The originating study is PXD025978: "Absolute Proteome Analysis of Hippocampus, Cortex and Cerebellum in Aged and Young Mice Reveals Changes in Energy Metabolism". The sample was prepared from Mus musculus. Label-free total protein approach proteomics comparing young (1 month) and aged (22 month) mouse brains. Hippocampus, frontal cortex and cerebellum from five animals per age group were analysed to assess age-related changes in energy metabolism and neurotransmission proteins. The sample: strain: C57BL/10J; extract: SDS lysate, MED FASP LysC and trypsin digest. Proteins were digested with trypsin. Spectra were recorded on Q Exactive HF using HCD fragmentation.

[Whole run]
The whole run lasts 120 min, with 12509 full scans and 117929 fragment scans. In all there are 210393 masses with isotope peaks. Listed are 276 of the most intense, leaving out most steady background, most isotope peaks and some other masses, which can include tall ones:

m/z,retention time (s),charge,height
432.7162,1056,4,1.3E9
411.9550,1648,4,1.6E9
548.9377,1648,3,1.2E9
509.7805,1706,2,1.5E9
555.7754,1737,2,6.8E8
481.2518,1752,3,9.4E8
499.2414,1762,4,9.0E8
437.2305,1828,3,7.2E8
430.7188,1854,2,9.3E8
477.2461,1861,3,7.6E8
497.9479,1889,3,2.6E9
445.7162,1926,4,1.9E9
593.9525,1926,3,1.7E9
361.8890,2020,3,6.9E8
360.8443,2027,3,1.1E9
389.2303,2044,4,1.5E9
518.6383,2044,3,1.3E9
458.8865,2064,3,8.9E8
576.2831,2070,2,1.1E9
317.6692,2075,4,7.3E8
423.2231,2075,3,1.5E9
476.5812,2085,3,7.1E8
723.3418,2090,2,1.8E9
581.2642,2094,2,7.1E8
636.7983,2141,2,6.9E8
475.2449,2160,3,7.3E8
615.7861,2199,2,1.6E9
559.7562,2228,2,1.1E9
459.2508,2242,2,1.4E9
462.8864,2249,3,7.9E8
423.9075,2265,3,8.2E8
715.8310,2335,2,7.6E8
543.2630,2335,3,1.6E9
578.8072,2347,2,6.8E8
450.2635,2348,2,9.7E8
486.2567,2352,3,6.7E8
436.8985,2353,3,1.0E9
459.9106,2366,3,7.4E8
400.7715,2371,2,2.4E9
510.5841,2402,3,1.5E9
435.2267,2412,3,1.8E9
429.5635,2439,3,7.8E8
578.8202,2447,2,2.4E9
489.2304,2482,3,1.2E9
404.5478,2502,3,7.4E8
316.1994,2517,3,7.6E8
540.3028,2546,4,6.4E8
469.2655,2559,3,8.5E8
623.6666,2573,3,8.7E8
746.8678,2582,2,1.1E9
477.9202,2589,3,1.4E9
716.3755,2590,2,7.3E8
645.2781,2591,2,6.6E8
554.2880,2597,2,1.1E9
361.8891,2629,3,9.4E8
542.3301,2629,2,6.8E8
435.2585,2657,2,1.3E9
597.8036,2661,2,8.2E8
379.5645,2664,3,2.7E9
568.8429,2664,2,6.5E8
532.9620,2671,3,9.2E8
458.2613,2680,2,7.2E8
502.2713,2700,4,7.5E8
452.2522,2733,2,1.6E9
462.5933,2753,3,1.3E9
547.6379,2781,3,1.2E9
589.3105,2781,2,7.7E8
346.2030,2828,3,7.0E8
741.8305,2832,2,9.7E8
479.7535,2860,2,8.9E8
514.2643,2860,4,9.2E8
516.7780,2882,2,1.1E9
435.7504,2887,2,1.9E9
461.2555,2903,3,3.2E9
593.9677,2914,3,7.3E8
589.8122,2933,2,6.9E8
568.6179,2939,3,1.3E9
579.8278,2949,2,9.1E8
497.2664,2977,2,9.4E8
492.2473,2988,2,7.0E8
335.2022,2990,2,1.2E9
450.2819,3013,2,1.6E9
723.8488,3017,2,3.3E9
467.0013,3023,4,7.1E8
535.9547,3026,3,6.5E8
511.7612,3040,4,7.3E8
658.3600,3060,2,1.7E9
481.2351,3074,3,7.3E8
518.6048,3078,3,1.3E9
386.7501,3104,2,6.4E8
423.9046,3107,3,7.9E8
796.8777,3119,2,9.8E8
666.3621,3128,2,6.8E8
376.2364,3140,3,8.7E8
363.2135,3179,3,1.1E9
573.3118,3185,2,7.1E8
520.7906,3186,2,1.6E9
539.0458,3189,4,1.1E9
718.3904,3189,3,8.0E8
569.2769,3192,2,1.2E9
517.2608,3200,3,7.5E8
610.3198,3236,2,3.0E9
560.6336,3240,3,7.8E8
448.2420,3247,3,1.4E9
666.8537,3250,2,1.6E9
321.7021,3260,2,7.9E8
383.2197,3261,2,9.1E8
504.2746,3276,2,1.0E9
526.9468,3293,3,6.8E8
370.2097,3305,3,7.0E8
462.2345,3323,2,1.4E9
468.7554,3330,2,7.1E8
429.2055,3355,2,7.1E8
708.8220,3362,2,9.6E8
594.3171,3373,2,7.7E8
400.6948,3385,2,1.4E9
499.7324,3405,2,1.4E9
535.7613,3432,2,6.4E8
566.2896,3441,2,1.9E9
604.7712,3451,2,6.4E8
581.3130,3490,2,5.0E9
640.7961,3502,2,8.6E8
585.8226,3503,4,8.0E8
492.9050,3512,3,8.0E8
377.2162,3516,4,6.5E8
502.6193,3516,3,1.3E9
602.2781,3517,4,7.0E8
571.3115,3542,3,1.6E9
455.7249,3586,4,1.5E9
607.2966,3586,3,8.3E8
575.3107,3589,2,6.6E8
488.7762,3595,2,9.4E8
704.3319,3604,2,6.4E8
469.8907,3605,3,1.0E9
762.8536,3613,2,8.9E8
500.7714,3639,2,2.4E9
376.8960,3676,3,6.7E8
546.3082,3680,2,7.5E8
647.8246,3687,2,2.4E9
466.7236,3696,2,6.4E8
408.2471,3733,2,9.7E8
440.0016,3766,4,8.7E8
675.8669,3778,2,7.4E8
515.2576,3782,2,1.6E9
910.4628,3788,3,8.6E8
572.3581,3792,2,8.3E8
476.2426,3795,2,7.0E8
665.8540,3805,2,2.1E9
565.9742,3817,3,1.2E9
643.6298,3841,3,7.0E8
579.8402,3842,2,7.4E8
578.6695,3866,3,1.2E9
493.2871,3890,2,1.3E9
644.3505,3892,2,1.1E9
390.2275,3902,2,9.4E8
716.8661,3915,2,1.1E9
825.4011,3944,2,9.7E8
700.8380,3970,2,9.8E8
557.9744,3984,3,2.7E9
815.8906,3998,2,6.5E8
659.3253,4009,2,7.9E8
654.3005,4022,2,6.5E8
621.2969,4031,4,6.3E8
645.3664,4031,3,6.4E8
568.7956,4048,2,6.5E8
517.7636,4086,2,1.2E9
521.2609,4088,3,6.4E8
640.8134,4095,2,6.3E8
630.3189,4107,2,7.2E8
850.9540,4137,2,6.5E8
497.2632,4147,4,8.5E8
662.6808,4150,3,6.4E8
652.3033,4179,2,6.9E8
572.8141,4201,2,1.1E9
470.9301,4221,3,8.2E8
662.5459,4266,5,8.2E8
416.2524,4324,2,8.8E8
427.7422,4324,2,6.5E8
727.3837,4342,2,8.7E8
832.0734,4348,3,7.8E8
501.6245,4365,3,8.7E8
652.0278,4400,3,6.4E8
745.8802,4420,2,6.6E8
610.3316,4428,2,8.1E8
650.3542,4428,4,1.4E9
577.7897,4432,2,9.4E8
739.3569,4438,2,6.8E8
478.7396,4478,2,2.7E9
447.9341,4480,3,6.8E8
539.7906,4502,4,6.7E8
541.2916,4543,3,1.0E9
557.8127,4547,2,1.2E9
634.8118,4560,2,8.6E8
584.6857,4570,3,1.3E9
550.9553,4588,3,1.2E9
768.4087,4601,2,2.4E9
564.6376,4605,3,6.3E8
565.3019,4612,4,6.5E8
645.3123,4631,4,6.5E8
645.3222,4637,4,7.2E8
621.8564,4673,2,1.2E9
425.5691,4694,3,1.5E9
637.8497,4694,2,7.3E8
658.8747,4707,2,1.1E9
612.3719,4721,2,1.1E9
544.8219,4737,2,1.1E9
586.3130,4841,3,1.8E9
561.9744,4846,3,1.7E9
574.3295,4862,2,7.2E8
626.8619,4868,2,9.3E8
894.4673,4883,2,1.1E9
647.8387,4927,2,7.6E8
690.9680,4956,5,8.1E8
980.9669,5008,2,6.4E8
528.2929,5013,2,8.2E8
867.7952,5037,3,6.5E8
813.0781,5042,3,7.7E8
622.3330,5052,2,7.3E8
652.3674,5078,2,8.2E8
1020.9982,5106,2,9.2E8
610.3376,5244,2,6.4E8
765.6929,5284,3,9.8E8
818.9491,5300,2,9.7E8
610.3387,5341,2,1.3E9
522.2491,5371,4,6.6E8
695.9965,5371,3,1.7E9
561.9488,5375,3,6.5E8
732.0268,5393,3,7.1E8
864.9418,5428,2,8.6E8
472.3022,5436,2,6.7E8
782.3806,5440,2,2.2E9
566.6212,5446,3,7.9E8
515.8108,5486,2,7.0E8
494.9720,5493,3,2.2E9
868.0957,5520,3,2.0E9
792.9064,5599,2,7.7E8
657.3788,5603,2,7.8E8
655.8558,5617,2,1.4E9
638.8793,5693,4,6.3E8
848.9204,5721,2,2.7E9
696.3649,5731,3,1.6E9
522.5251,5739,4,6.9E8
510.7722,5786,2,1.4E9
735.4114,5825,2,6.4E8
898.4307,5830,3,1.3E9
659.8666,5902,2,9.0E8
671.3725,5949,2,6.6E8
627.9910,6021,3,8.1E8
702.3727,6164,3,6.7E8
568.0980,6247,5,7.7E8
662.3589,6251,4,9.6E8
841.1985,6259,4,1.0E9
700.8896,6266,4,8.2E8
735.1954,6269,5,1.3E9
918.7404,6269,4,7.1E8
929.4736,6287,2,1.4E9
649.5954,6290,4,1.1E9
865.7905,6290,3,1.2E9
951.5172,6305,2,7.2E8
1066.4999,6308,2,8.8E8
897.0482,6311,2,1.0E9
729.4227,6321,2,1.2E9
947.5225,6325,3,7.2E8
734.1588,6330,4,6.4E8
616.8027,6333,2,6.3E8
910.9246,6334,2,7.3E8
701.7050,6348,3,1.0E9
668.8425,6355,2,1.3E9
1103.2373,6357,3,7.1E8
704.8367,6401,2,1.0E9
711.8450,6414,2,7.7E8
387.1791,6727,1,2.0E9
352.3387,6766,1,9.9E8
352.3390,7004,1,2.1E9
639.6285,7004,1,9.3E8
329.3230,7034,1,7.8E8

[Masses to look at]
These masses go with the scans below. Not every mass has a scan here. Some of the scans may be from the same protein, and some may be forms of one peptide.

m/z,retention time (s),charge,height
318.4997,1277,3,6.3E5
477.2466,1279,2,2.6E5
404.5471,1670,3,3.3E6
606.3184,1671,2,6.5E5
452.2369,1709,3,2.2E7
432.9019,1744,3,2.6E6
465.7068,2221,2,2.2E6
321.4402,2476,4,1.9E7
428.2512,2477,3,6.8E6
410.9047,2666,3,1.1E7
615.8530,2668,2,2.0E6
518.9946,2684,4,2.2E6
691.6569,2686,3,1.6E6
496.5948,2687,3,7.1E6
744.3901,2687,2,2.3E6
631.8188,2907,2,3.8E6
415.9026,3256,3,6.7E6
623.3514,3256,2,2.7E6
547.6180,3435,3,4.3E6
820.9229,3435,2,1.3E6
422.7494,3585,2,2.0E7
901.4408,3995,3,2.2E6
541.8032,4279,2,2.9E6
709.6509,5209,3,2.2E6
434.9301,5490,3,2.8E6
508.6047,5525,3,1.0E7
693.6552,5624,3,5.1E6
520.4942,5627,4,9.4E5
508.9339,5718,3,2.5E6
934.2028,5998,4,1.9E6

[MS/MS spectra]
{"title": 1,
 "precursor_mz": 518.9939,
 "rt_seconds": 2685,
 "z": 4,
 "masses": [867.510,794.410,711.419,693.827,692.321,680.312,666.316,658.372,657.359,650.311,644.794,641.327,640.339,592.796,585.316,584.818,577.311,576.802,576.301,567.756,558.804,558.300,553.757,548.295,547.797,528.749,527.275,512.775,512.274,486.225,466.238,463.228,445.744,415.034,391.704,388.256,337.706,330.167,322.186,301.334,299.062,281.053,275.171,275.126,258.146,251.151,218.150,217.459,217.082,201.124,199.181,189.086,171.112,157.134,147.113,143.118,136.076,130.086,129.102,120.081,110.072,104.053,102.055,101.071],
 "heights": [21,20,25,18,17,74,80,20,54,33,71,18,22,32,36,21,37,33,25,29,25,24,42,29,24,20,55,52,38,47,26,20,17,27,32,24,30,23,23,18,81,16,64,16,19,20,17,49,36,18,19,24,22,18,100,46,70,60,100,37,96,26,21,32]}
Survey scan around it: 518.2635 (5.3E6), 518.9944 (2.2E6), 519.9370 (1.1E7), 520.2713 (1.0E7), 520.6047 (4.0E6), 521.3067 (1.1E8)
Candidates: {"SEILDESDMYTDNRTRK": "almost certain, 99%"}
What each peak is:
y1-H2O: 129.102
y1: 147.113
imm(Y): 136.076
y1-NH3: 130.086
y8^2+: 527.275
b2: 217.082
y10^2+: 650.311
y9^2+: 592.796
y5^2+: 337.706
imm(M): 104.053
a2: 189.086
b3: 330.167
imm(E): 102.055
y11^2+: 693.827
y7^2+: 445.744

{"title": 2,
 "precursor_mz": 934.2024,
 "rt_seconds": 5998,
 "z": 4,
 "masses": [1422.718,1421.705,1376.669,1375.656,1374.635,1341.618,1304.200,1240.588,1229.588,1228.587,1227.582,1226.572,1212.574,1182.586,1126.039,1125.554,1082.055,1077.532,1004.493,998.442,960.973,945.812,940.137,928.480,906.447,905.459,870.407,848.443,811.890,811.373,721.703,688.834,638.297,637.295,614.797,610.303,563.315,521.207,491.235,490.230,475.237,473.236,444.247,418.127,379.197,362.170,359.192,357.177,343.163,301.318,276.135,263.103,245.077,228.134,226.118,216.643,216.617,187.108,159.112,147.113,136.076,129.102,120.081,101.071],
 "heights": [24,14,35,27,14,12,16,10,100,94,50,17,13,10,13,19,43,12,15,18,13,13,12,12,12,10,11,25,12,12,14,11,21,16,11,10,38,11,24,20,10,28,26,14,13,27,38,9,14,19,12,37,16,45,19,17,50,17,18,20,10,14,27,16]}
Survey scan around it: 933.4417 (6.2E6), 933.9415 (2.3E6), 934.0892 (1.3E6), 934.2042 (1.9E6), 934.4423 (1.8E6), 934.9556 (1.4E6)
Candidates: {"SVTDYDFAPFLNNSPQQNPAAQLPARQQEIDMK": "highly likely, 90%"}
What each peak is:
y19^2+: 1082.055
imm(F): 120.081
y15^2+: 848.443
y1: 147.113
y20^2+: 1125.554
a2: 159.112
b2: 187.108
imm(Q): 101.071
y19^3+: 721.703
y1-H2O: 129.102
y17-NH3^2+: 960.973
y25^3+: 945.812
imm(Y): 136.076
y21^2+: 1182.586
y16^2+: 905.459
Likely also present: NLEAVETLGSTSTICSDK (2+, m/z 934.45): b2 228.134, b3 357.177, y10 998.442, y12 1212.574, y13 1341.618

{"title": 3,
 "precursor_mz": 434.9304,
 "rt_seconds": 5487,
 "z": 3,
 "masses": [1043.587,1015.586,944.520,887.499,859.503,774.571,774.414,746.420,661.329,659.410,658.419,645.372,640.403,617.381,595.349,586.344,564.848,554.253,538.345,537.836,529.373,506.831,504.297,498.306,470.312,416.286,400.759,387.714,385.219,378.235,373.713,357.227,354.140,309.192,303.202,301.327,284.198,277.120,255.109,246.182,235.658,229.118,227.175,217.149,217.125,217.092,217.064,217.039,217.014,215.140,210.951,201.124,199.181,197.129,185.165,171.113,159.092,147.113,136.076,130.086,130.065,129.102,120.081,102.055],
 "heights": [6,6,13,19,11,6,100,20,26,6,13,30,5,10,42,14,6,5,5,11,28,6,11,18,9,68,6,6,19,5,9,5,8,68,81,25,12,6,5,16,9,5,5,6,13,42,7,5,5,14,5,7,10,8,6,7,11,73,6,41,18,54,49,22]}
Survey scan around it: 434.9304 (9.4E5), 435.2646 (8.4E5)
Candidates: {"LDRLFEIIGVK": "almost certain, 99%"}
What each peak is:
b6: 774.414
y3: 303.202
y1: 147.113
y4: 416.286
y1-H2O: 129.102
imm(F): 120.081
y10^2+: 595.349
y1-NH3: 130.086
b5: 645.372
y5: 529.373
imm(E): 102.055
a6: 746.420
b3: 385.219
b7: 887.499
b4: 498.306
y2: 246.182
y10-H2O^2+: 586.344
y6: 658.419
internal IIG: 284.198
a7: 859.503
y9^2+: 537.836
a5: 617.381
internal II-CO: 199.181
a2: 201.124
internal IG: 171.113
internal FE: 277.120
b6^2+: 387.714
internal II: 227.175
a3: 357.227
y6-H2O: 640.403
b2: 229.118

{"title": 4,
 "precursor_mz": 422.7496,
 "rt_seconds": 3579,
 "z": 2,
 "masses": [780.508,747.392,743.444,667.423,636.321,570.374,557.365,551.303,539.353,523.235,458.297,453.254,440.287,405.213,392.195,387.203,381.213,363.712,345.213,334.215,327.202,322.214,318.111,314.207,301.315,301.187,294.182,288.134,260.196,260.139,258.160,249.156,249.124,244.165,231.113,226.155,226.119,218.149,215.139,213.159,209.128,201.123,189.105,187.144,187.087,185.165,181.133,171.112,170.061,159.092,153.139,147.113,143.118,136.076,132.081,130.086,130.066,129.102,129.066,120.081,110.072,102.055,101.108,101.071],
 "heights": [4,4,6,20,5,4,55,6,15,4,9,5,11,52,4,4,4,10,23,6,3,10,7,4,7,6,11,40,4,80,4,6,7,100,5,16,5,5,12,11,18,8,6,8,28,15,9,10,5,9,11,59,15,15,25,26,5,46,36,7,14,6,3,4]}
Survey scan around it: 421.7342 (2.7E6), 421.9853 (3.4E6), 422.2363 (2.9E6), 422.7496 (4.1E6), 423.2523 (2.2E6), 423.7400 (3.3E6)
Candidates: {"TWVLTPK": "almost certain, 99%"}
What each peak is:
y2: 244.165
a2: 260.139
y1: 147.113
y5: 557.365
y1-H2O: 129.102
b2: 288.134
y1-NH3: 130.086
y3: 345.213
y2-H2O: 226.155
internal VL-CO: 185.165
y5-H2O: 539.353
internal LT: 215.139
internal VL: 213.159
y4-H2O: 440.287
y6-NH3^2+: 363.712
y4: 458.297
imm(W): 159.092
internal LT-CO: 187.144
y6: 743.444
internal VLT: 314.207
b3: 387.203
y3-H2O: 327.202
imm(K): 101.108

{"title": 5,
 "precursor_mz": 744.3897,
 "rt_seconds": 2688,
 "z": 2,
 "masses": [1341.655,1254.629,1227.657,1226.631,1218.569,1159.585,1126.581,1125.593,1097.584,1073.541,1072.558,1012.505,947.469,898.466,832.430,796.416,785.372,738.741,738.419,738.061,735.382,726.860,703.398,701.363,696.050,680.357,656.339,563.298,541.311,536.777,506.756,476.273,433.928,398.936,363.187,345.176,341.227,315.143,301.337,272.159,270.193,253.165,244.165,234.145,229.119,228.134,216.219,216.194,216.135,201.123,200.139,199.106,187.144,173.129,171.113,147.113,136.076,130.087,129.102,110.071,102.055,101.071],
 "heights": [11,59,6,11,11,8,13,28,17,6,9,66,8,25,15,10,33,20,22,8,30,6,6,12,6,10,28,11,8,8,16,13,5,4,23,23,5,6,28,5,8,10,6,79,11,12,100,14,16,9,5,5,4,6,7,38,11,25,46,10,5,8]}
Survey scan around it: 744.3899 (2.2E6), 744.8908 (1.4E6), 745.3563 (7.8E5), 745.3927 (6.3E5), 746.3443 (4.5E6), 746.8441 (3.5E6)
Candidates: {"LRAAEDELNIESK": "almost certain, 99%"}
What each peak is:
y2: 234.145
b9: 1012.505
b11: 1254.629
y1-H2O: 129.102
y1: 147.113
b7: 785.372
parent-H2O^2+: 735.382
b10: 1125.593
b6: 656.339
y1-NH3: 130.087
b8: 898.466
y3-H2O: 345.176
y3: 363.187
b9^2+: 506.756
y2-H2O: 216.135
y7: 832.430
y4: 476.273
internal LN: 228.134
a11: 1226.631
b12: 1341.655
y11: 1218.569
b10^2+: 563.298
b2-NH3: 253.165
y8: 947.469
b2: 270.193
b5: 541.311
y6: 703.398
imm(E): 102.055
internal LN-CO: 200.139
b3: 341.227

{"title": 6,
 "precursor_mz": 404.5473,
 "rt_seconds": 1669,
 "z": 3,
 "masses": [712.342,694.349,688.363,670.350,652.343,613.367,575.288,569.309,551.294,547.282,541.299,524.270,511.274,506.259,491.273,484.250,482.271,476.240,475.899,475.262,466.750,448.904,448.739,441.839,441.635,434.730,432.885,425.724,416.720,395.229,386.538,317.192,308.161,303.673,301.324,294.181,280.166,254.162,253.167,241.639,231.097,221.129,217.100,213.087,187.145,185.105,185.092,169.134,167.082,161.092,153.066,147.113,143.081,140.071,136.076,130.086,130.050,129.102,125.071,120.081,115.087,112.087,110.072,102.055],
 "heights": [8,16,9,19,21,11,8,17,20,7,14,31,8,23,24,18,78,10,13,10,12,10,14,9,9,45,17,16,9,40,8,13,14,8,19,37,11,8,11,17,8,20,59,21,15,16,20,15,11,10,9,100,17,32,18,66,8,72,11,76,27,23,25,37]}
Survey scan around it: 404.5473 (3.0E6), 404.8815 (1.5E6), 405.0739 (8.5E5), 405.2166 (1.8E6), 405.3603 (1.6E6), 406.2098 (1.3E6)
Candidates: {"ETLRSTETFK": "almost certain, 99%"}
What each peak is:
y1: 147.113
b4-H2O: 482.271
imm(F): 120.081
y1-H2O: 129.102
y1-NH3: 130.086
y7^2+: 434.730
y3: 395.229
a1: 102.055
y2: 294.181
y4: 524.270
y8^2+: 491.273
y4-H2O: 506.259
imm(R-NH3): 112.087
b2-H2O: 213.087
b6-H2O: 670.350
b5-H2O: 569.309
b4-H2O^2+: 241.639
y7-H2O^2+: 425.724
b6: 688.363
b2: 231.097

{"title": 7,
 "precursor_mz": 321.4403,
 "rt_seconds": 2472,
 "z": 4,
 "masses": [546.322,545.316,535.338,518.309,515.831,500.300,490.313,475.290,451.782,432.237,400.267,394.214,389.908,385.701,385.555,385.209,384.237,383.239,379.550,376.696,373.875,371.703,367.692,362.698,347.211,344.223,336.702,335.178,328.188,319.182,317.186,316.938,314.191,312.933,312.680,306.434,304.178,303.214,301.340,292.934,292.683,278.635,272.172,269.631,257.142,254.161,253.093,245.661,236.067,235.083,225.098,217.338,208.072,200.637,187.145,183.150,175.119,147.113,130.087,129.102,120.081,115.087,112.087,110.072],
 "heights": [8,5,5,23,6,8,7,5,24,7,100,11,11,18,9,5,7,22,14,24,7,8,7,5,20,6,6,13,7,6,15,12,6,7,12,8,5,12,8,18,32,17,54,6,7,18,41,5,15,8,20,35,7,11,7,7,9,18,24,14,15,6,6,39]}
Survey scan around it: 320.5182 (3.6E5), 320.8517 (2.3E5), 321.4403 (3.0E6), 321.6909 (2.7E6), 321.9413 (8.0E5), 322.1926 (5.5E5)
Candidates: {"DHFRLTIPRK": "almost certain, 99%"}
What each peak is:
y3: 400.267
b2: 253.093
imm(H): 110.072
y9^4+: 292.683
b6-H2O^2+: 376.696
y1-NH3: 130.087
internal FRLT: 518.309
y3-NH3: 383.239
a2: 225.098
y1: 147.113
y9^4+ iso1: 292.934
b6^2+: 385.701
internal PR: 254.161
b4^2+: 278.635
imm(F): 120.081
parent-NH3^4+: 317.186
y1-H2O: 129.102
b9^3+: 379.550
b5^2+: 335.178
y2: 303.214
parent-H2O^4+: 316.938
y3^2+: 200.637
y9^3+: 389.908
b2-H2O: 235.083
y8^3+: 344.223
b4-H2O^2+: 269.631
y8^2+: 515.831
imm(R-NH3): 112.087
internal FR: 304.178

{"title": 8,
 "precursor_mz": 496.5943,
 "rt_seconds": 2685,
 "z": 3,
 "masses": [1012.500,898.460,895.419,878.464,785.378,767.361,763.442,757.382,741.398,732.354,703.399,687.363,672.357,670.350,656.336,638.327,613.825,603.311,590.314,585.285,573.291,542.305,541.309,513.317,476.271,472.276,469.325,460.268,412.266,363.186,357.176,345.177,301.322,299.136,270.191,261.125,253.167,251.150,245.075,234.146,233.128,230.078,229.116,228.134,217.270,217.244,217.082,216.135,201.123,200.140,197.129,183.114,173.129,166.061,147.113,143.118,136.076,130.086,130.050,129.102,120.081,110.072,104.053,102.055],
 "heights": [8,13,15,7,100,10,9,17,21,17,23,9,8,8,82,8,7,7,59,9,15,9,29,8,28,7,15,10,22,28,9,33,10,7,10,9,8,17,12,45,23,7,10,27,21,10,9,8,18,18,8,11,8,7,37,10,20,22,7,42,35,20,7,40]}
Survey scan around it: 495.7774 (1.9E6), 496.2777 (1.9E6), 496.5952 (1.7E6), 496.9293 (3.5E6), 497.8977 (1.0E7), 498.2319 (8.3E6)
Same neutral mass as scan 5, in a different charge state and at about the same time. The peaks in common include that scan's b7, b8, b9, y1, y2, y3, y4 and y6.
Candidates: {"LRAAEDELNIESK": "almost certain, 99%"}
What each peak is:
b7: 785.378
b6: 656.336
y5: 590.314
y2: 234.146
y1-H2O: 129.102
imm(E): 102.055
y1: 147.113
y3-H2O: 345.177
b5: 541.309
y3: 363.186
y4: 476.271
internal LN: 228.134
y6: 703.399
b4: 412.266
y1-NH3: 130.086
internal LN-CO: 200.140
a7: 757.382
y5-NH3: 573.291
b8: 898.460
internal ED: 245.075
b7-H2O: 767.361
b2: 270.191
internal ELN: 357.176
internal ES: 217.082
a5: 513.317
b9: 1012.500
b2-NH3: 253.167
y2-H2O: 216.135
b6-H2O: 638.327

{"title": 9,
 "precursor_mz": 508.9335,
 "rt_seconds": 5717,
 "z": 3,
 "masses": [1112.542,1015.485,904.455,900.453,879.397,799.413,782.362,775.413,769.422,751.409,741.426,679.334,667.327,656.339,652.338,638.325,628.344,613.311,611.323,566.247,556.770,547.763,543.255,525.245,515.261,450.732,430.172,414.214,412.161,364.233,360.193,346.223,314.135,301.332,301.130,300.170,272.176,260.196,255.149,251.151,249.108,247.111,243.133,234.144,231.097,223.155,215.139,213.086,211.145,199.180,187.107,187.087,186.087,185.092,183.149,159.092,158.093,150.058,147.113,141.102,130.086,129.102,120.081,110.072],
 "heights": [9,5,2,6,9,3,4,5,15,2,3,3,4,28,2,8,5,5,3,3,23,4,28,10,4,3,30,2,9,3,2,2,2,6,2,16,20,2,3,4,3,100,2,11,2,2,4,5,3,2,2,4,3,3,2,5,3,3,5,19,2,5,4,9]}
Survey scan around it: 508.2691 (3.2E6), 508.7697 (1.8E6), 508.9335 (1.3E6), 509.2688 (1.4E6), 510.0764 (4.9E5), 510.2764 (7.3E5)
Candidates: {"IWIPDTFFRN[Deamidated]SK": "about even, 50%", "LWIPDTFFRN[Deamidated]SK": "about even, 50%"}
What each peak is for the first candidate:
y9^2+: 556.770
a2: 272.176
b2: 300.170
y2: 234.144
y9: 1112.542
y7: 900.453
y1-H2O: 129.102
y8: 1015.485
imm(W): 159.092
y10^2+: 613.311
y1: 147.113
y9-H2O^2+: 547.763
imm(F): 120.081
y7^2+: 450.732
y6: 799.413
internal PDT: 314.135
y5: 652.338
y1-NH3: 130.086

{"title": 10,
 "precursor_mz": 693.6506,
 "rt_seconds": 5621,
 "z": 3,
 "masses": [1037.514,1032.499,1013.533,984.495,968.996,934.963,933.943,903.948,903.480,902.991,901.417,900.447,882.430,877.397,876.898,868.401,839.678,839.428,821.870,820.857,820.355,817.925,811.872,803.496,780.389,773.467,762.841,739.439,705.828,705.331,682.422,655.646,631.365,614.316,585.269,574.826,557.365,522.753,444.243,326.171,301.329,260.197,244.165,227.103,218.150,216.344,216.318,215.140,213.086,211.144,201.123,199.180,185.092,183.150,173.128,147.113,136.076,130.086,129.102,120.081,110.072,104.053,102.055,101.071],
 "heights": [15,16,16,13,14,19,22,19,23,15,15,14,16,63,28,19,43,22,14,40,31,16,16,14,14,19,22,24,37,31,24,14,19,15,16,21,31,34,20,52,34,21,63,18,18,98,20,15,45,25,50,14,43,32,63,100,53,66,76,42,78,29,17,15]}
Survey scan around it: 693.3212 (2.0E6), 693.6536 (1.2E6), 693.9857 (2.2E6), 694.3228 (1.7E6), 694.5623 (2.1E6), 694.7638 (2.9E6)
Candidates: no confident match

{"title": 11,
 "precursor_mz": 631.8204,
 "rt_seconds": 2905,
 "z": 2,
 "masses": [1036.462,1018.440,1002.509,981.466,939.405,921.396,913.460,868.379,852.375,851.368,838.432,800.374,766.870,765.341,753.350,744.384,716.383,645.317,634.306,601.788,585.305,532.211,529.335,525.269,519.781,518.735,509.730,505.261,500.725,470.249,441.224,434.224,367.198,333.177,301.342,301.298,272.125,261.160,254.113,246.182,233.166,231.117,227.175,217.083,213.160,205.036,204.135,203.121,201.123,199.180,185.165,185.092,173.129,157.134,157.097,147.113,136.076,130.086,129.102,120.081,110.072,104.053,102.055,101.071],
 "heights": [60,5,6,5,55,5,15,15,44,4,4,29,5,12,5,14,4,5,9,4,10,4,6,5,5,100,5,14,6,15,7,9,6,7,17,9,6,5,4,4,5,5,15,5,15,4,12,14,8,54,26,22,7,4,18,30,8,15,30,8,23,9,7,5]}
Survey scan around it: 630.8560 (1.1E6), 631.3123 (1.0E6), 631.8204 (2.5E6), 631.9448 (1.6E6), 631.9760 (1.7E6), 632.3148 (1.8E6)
Candidates: {"LLPSSMEATGEK": "almost certain, 99%"}
What each peak is:
y10^2+: 518.735
y10: 1036.462
y9: 939.405
a2: 199.180
y8: 852.375
y1-H2O: 129.102
y1: 147.113
internal PS: 185.092
internal PS-CO: 157.097
y1-NH3: 130.086
b2: 227.175
y5: 505.261
y7: 765.341
y6: 634.306
imm(M): 104.053
y4: 434.224
y3: 333.177
imm(E): 102.055
internal PSS: 272.125
y10-H2O: 1018.440
y10-H2O^2+: 509.730
y9-H2O: 921.396
internal PSS-H2O: 254.113

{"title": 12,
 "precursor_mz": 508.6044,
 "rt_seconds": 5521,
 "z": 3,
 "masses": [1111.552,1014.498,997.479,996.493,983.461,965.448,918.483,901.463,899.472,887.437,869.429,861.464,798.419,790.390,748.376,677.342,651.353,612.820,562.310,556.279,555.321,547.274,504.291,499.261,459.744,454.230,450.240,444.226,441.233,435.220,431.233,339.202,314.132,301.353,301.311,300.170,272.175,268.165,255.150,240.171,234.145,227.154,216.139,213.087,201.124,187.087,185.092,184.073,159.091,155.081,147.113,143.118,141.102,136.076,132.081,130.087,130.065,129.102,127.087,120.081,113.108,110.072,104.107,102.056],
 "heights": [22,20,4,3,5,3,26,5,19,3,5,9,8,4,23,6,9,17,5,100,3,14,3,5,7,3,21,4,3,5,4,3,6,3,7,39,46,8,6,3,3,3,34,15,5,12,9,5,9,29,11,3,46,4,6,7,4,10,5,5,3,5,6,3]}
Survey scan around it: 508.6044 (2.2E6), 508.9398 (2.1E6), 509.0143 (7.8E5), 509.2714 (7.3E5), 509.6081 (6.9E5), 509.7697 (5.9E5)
Candidates: {"IWIPDTFFRNSK": "highly likely, 95%"}
What each peak is:
y9^2+: 556.279
a2: 272.175
b2: 300.170
y9: 1111.552
y7^2+: 450.240
y8: 1014.498
y7: 899.472
y10^2+: 612.820
internal PD: 213.087
y9-H2O^2+: 547.274
y1: 147.113
y1-H2O: 129.102
imm(W): 159.091
internal PD-CO: 185.092
y5: 651.353
y6: 798.419
y1-NH3: 130.087
internal PDT: 314.132
imm(F): 120.081
y8-NH3: 997.479
y2: 234.145
y7-H2O^2+: 441.233
y4: 504.291
y8-H2O: 996.493

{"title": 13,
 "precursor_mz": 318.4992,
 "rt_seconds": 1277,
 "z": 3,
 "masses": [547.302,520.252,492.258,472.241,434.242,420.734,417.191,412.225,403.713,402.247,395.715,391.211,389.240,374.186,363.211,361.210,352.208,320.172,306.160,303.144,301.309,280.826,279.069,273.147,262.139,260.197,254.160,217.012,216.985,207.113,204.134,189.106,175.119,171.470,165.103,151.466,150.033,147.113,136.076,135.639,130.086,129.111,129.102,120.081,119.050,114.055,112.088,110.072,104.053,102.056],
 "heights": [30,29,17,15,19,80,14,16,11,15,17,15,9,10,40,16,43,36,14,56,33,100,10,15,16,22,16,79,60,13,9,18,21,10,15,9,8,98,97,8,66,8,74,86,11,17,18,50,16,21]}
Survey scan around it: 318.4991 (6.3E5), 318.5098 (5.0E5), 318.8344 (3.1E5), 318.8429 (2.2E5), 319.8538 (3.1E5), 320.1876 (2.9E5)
Candidates: {"YRAEACIK": "almost certain, 99%"}
What each peak is:
y1: 147.113
imm(Y): 136.076
y1-H2O: 129.102
y1-NH3: 130.086
b2-NH3: 303.144
y3: 363.211
b2: 320.172
b4: 520.252
y2: 260.197
imm(E): 102.056
y4: 434.242
imm(R-NH3): 112.088
y7^2+: 395.715
a4: 492.258
b3: 391.211
b3-NH3: 374.186

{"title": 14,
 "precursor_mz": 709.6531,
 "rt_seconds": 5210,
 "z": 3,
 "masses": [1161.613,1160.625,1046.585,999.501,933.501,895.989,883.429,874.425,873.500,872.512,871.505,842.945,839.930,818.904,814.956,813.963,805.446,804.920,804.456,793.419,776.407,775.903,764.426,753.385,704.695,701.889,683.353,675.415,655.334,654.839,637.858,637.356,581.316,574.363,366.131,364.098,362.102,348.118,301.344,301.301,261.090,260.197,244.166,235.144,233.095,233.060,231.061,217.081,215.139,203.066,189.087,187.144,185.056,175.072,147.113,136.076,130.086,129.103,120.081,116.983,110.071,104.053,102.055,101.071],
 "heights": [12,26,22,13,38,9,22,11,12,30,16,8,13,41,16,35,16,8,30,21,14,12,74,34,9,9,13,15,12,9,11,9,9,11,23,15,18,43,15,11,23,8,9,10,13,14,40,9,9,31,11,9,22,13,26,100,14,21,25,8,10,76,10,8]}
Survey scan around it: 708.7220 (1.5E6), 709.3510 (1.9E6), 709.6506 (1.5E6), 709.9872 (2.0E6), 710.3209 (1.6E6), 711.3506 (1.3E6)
Candidates: {"DDMEMCELNLEETGLTRK": "almost certain, 99%"}
What each peak is:
imm(M): 104.053
y14^2+: 818.904
b2: 231.061
y8: 933.501
y13^2+: 753.385
a2: 203.066
y7: 804.456
y10: 1160.625
y1: 147.113
y15^2+: 883.429
y9: 1046.585
y1-H2O: 129.103
b3: 362.102
y6: 675.415
internal EMC: 364.098
y1-NH3: 130.086
y15-H2O^2+: 874.425
y11^2+ iso1: 637.858
y5: 574.363
imm(E): 102.055
y11^2+: 637.356

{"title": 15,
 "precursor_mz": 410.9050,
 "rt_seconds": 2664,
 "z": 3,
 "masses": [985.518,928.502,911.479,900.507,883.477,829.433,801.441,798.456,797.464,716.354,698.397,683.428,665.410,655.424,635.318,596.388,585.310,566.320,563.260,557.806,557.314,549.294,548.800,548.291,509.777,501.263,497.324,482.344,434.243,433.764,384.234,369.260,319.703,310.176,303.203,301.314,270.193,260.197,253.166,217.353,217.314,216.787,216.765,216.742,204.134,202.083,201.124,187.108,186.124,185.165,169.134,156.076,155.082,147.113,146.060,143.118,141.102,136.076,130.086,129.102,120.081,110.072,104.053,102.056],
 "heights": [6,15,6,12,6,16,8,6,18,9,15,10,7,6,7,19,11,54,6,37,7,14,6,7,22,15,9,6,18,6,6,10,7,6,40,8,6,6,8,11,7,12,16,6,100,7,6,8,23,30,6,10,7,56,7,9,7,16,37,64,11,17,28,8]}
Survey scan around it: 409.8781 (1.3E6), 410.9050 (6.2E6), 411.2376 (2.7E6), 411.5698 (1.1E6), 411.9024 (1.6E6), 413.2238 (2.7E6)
Candidates: {"VLRLNSNMVGK": "almost certain, 99%"}
What each peak is:
y2: 204.134
y1-H2O: 129.102
y1: 147.113
y10^2+: 566.320
y3: 303.203
y10-NH3^2+: 557.806
y1-NH3: 130.086
a2: 185.165
imm(M): 104.053
y2-H2O: 186.124
y9^2+: 509.777
b5: 596.388
b7: 797.464
y4: 434.243
b8: 928.502
y9-NH3^2+: 501.263
a8: 900.507
b3: 369.260
y2-NH3: 187.108
y10-H2O^2+: 557.314
y6: 635.318
b6-H2O: 665.410
y5: 548.291
internal NS: 202.083
b8-NH3: 911.479
internal LR: 270.193
b4: 482.344
internal RLN: 384.234

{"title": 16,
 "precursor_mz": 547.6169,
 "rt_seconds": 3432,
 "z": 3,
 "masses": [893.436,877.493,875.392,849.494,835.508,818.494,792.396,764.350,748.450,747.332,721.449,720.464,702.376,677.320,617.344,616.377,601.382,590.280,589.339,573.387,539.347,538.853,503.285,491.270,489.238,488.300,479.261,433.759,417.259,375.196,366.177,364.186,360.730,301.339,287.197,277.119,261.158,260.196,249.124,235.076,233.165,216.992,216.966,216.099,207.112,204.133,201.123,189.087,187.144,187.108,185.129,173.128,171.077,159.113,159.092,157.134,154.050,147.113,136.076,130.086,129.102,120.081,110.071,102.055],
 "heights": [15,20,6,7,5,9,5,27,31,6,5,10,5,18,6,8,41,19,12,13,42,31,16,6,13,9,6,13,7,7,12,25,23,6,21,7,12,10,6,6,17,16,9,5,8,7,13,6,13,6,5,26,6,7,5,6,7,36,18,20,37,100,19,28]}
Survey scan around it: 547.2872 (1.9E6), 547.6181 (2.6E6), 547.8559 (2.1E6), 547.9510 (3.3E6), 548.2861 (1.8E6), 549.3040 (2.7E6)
Candidates: {"FIRALFESSTNNNK": "almost certain, 99%"}
What each peak is:
imm(F): 120.081
b5: 601.382
y1-H2O: 129.102
y1: 147.113
b6: 748.450
imm(E): 102.055
y7: 764.350
y1-NH3: 130.086
b7: 877.493
y5: 590.280
y6: 677.320
a2: 233.165
a5: 573.387
y4: 489.238
b2: 261.158
b4: 488.300
a7: 849.494
y3: 375.196
internal FE: 277.119
b3: 417.259
internal ST-H2O: 171.077
internal ST: 189.087
internal FE-CO: 249.124
y8-H2O: 875.392
y7-NH3: 747.332
internal AL-CO: 157.134
internal AL: 185.129
internal TN: 216.099

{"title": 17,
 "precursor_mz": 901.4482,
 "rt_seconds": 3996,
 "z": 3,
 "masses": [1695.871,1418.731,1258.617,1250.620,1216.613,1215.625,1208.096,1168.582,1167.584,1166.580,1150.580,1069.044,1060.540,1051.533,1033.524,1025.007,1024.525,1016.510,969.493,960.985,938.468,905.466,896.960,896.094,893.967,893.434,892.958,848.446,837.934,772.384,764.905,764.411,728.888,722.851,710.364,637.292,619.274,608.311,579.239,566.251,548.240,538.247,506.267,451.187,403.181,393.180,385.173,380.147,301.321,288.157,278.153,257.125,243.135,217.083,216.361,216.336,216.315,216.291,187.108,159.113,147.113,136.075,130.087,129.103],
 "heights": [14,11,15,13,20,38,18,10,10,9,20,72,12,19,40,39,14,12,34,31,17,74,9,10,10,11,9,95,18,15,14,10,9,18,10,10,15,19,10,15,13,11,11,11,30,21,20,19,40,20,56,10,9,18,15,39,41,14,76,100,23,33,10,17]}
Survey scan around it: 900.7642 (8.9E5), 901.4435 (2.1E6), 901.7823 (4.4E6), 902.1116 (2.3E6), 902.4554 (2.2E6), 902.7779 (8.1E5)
Candidates: {"SVTDYAQQNPAAQLPARQQEIDMK": "almost certain, 99%"}
What each peak is:
a2: 159.113
y15^2+: 848.446
b2: 187.108
y16^2+: 905.466
y19^2+: 1069.044
y2: 278.153
y18^2+: 1033.524
y18-NH3^2+: 1025.007
y10: 1215.625
y17^2+: 969.493
imm(Y): 136.075
y17-NH3^2+: 960.985
b4: 403.181
y1: 147.113
y3: 393.180
b3: 288.157
y20^2+: 1150.580
b4-H2O: 385.173
y10^2+: 608.311
internal TDY: 380.147
internal TD: 217.083
y21^2+: 1208.096
y1-H2O: 129.103
b5: 566.251
y22^2+: 1258.617
b6-H2O: 619.274
y18-H2O^2+: 1024.525
y15: 1695.871
b5-H2O: 548.240
y19-NH3^2+: 1060.540
a5: 538.247
y4: 506.267
y1-NH3: 130.087
internal QQ: 257.125
y13^2+: 764.411
b6: 637.292
y16-NH3^2+: 896.960
internal EI: 243.135
y12^2+: 728.888

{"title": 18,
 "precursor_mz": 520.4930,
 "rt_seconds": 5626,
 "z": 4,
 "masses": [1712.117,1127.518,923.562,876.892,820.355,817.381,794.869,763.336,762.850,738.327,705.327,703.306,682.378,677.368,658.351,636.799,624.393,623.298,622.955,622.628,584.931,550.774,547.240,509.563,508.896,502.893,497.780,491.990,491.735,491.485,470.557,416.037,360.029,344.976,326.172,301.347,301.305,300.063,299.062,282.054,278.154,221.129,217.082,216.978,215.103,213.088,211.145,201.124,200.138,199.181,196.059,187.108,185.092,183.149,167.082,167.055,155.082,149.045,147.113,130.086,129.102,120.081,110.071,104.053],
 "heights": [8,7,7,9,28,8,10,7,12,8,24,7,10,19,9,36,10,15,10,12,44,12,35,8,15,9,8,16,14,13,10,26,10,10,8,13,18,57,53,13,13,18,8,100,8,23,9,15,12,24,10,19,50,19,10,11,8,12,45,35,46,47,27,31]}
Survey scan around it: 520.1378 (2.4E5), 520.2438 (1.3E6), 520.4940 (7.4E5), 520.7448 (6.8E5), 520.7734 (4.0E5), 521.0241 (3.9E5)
Candidates: {"DPLLDDHGDFIRMCTAMK as its M+1 isotope": "almost certain, 99%"}
What each peak is:
a2: 185.092
imm(F): 120.081
y1-H2O: 129.102
y1: 147.113
y15^3+: 584.931
y11^2+: 636.799
y1-NH3: 130.086
y14^3+: 547.240
imm(M): 104.053
y14^2+: 820.355
imm(H): 110.071
y12^2+: 705.327
b2: 213.088
internal PL-CO: 183.149
y17^4+ iso2: 491.990
y13^3+: 508.896
y17^4+ iso1: 491.735
y17^4+: 491.485
y2: 278.154
y9^2+: 550.774
y13^2+: 762.850
y16^3+: 622.628
y12^3+: 470.557
internal PL: 211.145
y15^2+: 876.892
b3: 326.172

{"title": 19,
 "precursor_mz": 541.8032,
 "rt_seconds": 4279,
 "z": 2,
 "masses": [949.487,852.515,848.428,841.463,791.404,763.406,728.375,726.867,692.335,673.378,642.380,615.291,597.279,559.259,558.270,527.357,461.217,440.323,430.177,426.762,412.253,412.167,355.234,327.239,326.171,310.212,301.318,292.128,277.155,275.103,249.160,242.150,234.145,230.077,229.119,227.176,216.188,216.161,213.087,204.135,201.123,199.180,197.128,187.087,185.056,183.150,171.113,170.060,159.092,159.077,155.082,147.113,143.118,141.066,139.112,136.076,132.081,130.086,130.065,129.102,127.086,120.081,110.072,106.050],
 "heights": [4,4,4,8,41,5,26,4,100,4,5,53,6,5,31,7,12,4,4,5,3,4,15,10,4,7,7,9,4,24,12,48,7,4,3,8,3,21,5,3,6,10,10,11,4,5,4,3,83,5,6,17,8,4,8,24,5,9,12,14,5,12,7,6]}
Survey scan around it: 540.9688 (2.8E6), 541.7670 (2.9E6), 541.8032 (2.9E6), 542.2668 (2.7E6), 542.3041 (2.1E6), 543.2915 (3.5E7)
Candidates: {"GALLLGPPGCGK": "almost certain, 99%"}
What each peak is:
y7: 615.291
b3: 242.150
y6: 558.270
y8: 728.375
y1: 147.113
b4: 355.234
y1-H2O: 129.102
y5: 461.217
a4: 327.239
y1-NH3: 130.086
y9: 841.463
internal PPGCG: 412.167
y2: 204.135

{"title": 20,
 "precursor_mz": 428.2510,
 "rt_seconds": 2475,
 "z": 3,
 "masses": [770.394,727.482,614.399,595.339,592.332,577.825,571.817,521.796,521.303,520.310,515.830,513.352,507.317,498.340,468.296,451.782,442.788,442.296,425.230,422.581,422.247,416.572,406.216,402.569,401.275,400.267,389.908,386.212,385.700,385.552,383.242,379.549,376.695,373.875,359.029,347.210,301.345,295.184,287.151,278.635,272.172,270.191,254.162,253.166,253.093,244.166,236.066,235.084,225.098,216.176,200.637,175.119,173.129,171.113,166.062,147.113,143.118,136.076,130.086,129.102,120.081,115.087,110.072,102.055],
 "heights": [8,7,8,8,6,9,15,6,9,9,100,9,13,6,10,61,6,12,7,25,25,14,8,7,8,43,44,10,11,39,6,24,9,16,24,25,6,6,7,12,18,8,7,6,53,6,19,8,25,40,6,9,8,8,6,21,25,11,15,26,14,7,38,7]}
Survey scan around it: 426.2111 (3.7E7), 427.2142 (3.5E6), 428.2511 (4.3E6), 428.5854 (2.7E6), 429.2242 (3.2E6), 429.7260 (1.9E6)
The same neutral mass as scan 7, in a different charge state and at about the same time. The peaks in common include that scan's b2, b4^2+, b6^2+, y1, y3, y3^2+, y8^2+ and y9^3+.
Candidates: {"DHFRLTIPRK": "almost certain, 99%"}
What each peak is:
y8^2+: 515.830
b2: 253.093
y9^3+: 389.908
y3: 400.267
imm(H): 110.072
y1-H2O: 129.102
parent-H2O^3+ iso1: 422.581
parent-H2O^3+: 422.247
a2: 225.098
y1: 147.113
y1-NH3: 130.086
imm(F): 120.081
y8-NH3^2+: 507.317
y7^2+: 442.296
b4^2+: 278.635
b6^2+: 385.700
internal TIPR: 468.296
b6-H2O^2+: 376.695
y4: 513.352
y5: 614.399
b6: 770.394
internal RL: 270.191
b2-H2O: 235.084
internal PR: 254.162
y6: 727.482
y3-NH3: 383.242
y3^2+: 200.637

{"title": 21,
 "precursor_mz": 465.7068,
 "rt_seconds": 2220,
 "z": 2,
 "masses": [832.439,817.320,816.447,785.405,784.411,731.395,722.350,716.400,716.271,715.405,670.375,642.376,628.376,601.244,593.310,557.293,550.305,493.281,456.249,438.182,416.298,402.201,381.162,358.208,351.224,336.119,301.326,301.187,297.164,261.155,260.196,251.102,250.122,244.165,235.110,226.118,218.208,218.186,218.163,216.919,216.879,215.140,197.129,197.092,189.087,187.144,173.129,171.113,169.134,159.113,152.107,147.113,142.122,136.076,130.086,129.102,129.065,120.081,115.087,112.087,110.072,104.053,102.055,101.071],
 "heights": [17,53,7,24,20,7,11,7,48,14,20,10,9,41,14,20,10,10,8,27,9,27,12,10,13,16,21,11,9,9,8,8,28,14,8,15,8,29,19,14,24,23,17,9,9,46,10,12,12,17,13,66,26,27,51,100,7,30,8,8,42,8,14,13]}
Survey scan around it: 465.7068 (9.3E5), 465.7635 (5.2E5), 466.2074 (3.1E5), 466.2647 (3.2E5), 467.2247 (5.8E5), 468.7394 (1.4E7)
Candidates: {"LTDYGMCK": "almost certain, 99%"}
What each peak is:
y1-H2O: 129.102
y1: 147.113
y7: 817.320
y1-NH3: 130.086
y6: 716.271
a2: 187.144
y5: 601.244
y2: 250.122
imm(Y): 136.076
y4: 438.182
b2: 215.140
b2-H2O: 197.129
internal DYG: 336.119
y3: 381.162
imm(M): 104.053

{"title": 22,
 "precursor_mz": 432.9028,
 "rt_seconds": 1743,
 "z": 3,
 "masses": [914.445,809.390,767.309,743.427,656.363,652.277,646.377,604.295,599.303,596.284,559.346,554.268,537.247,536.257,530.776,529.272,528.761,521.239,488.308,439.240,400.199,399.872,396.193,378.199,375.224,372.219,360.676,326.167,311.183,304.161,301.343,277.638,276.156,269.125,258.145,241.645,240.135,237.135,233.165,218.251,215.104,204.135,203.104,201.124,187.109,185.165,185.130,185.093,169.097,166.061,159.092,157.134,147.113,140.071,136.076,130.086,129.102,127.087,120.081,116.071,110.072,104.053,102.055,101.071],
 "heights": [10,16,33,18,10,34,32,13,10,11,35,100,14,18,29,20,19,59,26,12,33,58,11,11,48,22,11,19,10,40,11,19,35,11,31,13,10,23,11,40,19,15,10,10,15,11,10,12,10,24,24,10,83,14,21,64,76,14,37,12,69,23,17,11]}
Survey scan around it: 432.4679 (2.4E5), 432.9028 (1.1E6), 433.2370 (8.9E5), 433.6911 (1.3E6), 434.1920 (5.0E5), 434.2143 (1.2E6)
Candidates: {"GPRQDPSAIVEK": "almost certain, 99%"}
What each peak is:
b5: 554.268
y1: 147.113
y1-H2O: 129.102
y1-NH3: 130.086
y3: 375.224
y2: 276.156
y5: 559.346
y6: 646.377
y2-H2O: 258.145
y4: 488.308
y7^2+: 372.219
b6^2+: 326.167
b5^2+: 277.638
b5-H2O: 536.257
y7: 743.427
imm(E): 102.055
b8: 809.390
a2: 127.087
b5-NH3: 537.247
b4: 439.240
internal PS: 185.093
b8-H2O^2+: 396.193
b5-NH3^2+: 269.125
b7-H2O^2+: 360.676
imm(Q): 101.071
internal AI: 185.130
b3: 311.183
internal AI-CO: 157.134

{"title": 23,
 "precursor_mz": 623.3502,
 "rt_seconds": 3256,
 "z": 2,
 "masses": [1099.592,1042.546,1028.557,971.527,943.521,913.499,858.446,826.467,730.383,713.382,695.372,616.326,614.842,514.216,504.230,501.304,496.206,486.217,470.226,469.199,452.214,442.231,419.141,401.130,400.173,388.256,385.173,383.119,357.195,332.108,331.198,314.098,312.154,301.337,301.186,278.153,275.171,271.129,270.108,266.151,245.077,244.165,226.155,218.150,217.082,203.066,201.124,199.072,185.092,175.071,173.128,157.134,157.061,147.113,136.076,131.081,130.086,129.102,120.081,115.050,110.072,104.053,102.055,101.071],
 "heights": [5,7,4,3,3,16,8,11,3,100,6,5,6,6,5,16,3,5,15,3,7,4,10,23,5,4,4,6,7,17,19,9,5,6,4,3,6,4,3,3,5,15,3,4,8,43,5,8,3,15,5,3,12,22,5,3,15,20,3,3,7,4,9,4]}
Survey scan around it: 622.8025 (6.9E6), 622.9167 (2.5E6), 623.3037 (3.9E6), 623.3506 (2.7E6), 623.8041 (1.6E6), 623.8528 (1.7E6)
Candidates: {"SPERFLQLGAK": "almost certain, 99%"}
What each peak is:
y1: 147.113
y1-H2O: 129.102
y1-NH3: 130.086
imm(E): 102.055
b7: 858.446
y3: 275.171
parent-NH3^2+: 614.842
b10: 1099.592
y2-NH3: 201.124
y2: 218.150
y4: 388.256
imm(Q): 101.071
b9: 1028.557
b2: 185.092
imm(F): 120.081
b6: 730.383
b8: 971.527
Likely also present: SDESLPDGLSPK (2+, m/z 622.80): b2 203.066, y2 244.165, y3 331.198, b3 332.108, b4 419.141, y5 501.304, y6 616.326, y7 713.382, y8 826.467, y9 913.499, y10 1042.546

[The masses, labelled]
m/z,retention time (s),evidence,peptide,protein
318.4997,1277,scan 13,YRAEACIK,Myo6
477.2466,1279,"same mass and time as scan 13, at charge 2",YRAEACIK,Myo6
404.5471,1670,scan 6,ETLRSTETFK,Cfap418
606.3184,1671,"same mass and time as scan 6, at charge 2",ETLRSTETFK,Cfap418
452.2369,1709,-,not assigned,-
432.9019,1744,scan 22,GPRQDPSAIVEK,Tnfrsf21
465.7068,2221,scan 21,LTDYGMCK,Prkci (or a close relative)
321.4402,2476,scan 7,DHFRLTIPRK,Myo6
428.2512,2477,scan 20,DHFRLTIPRK,Myo6
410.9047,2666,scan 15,VLRLNSNMVGK,Gabrg2
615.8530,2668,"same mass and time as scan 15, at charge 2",VLRLNSNMVGK,Gabrg2
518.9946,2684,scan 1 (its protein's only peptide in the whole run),SEILDESDMYTDNRTRK,Cnnm4 (rests on one peptide)
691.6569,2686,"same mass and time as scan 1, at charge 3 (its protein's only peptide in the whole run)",SEILDESDMYTDNRTRK,Cnnm4 (rests on one peptide)
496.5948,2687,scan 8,LRAAEDELNIESK,Spg7
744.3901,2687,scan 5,LRAAEDELNIESK,Spg7
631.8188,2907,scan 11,LLPSSMEATGEK,Tnfrsf21
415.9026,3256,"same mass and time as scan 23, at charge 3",SPERFLQLGAK,Spg7
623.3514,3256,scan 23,SPERFLQLGAK,Spg7
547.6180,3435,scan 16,FIRALFESSTNNNK,Myo6
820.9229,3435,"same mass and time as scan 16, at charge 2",FIRALFESSTNNNK,Myo6
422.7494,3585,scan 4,TWVLTPK,Gabrg2
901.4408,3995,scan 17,SVTDYAQQNPAAQLPARQQEIDMK,a variant or close relative of Myo6
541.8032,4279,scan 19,GALLLGPPGCGK,Spg7
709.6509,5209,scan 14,DDMEMCELNLEETGLTRK,Myo6
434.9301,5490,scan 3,LDRLFEIIGVK,Tnfrsf21
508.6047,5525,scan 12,IWIPDTFFRNSK,Gabrg2
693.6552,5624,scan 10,not assigned,-
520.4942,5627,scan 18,DPLLDDHGDFIRMCTAMK as its M+1 isotope,Myo6
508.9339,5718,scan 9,IWIPDTFFRN[Deamidated]SK (I or L uncertain),Gabrg2
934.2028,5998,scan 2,SVTDYDFAPFLNNSPQQNPAAQLPARQQEIDMK,Myo6

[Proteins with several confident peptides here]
- Scans 2, 7, 13, 14, 16, 17, 18 and 20: 7 peptides of Unconventional myosin-VI (Myo6, Q64331) or of its close relatives.
- Scans 3, 11 and 22: 3 peptides of Tumor necrosis factor receptor superfamily member 21 (Tnfrsf21, Q9EPU5). These scans cover residues 312-323, 380-391 and 625-635 of its 655 residues.
- Scans 4, 9, 12 and 15: 3 peptides of Gamma-aminobutyric acid receptor subunit gamma-2 (Gabrg2, P22723). These scans cover residues 53-59 and 133-155 of its 474 residues.
- Scans 5, 8, 19 and 23: 3 peptides of Mitochondrial inner membrane m-AAA protease component paraplegin (Spg7, Q3ULF4). These scans cover residues 226-238, 330-340 and 344-355 of its 781 residues.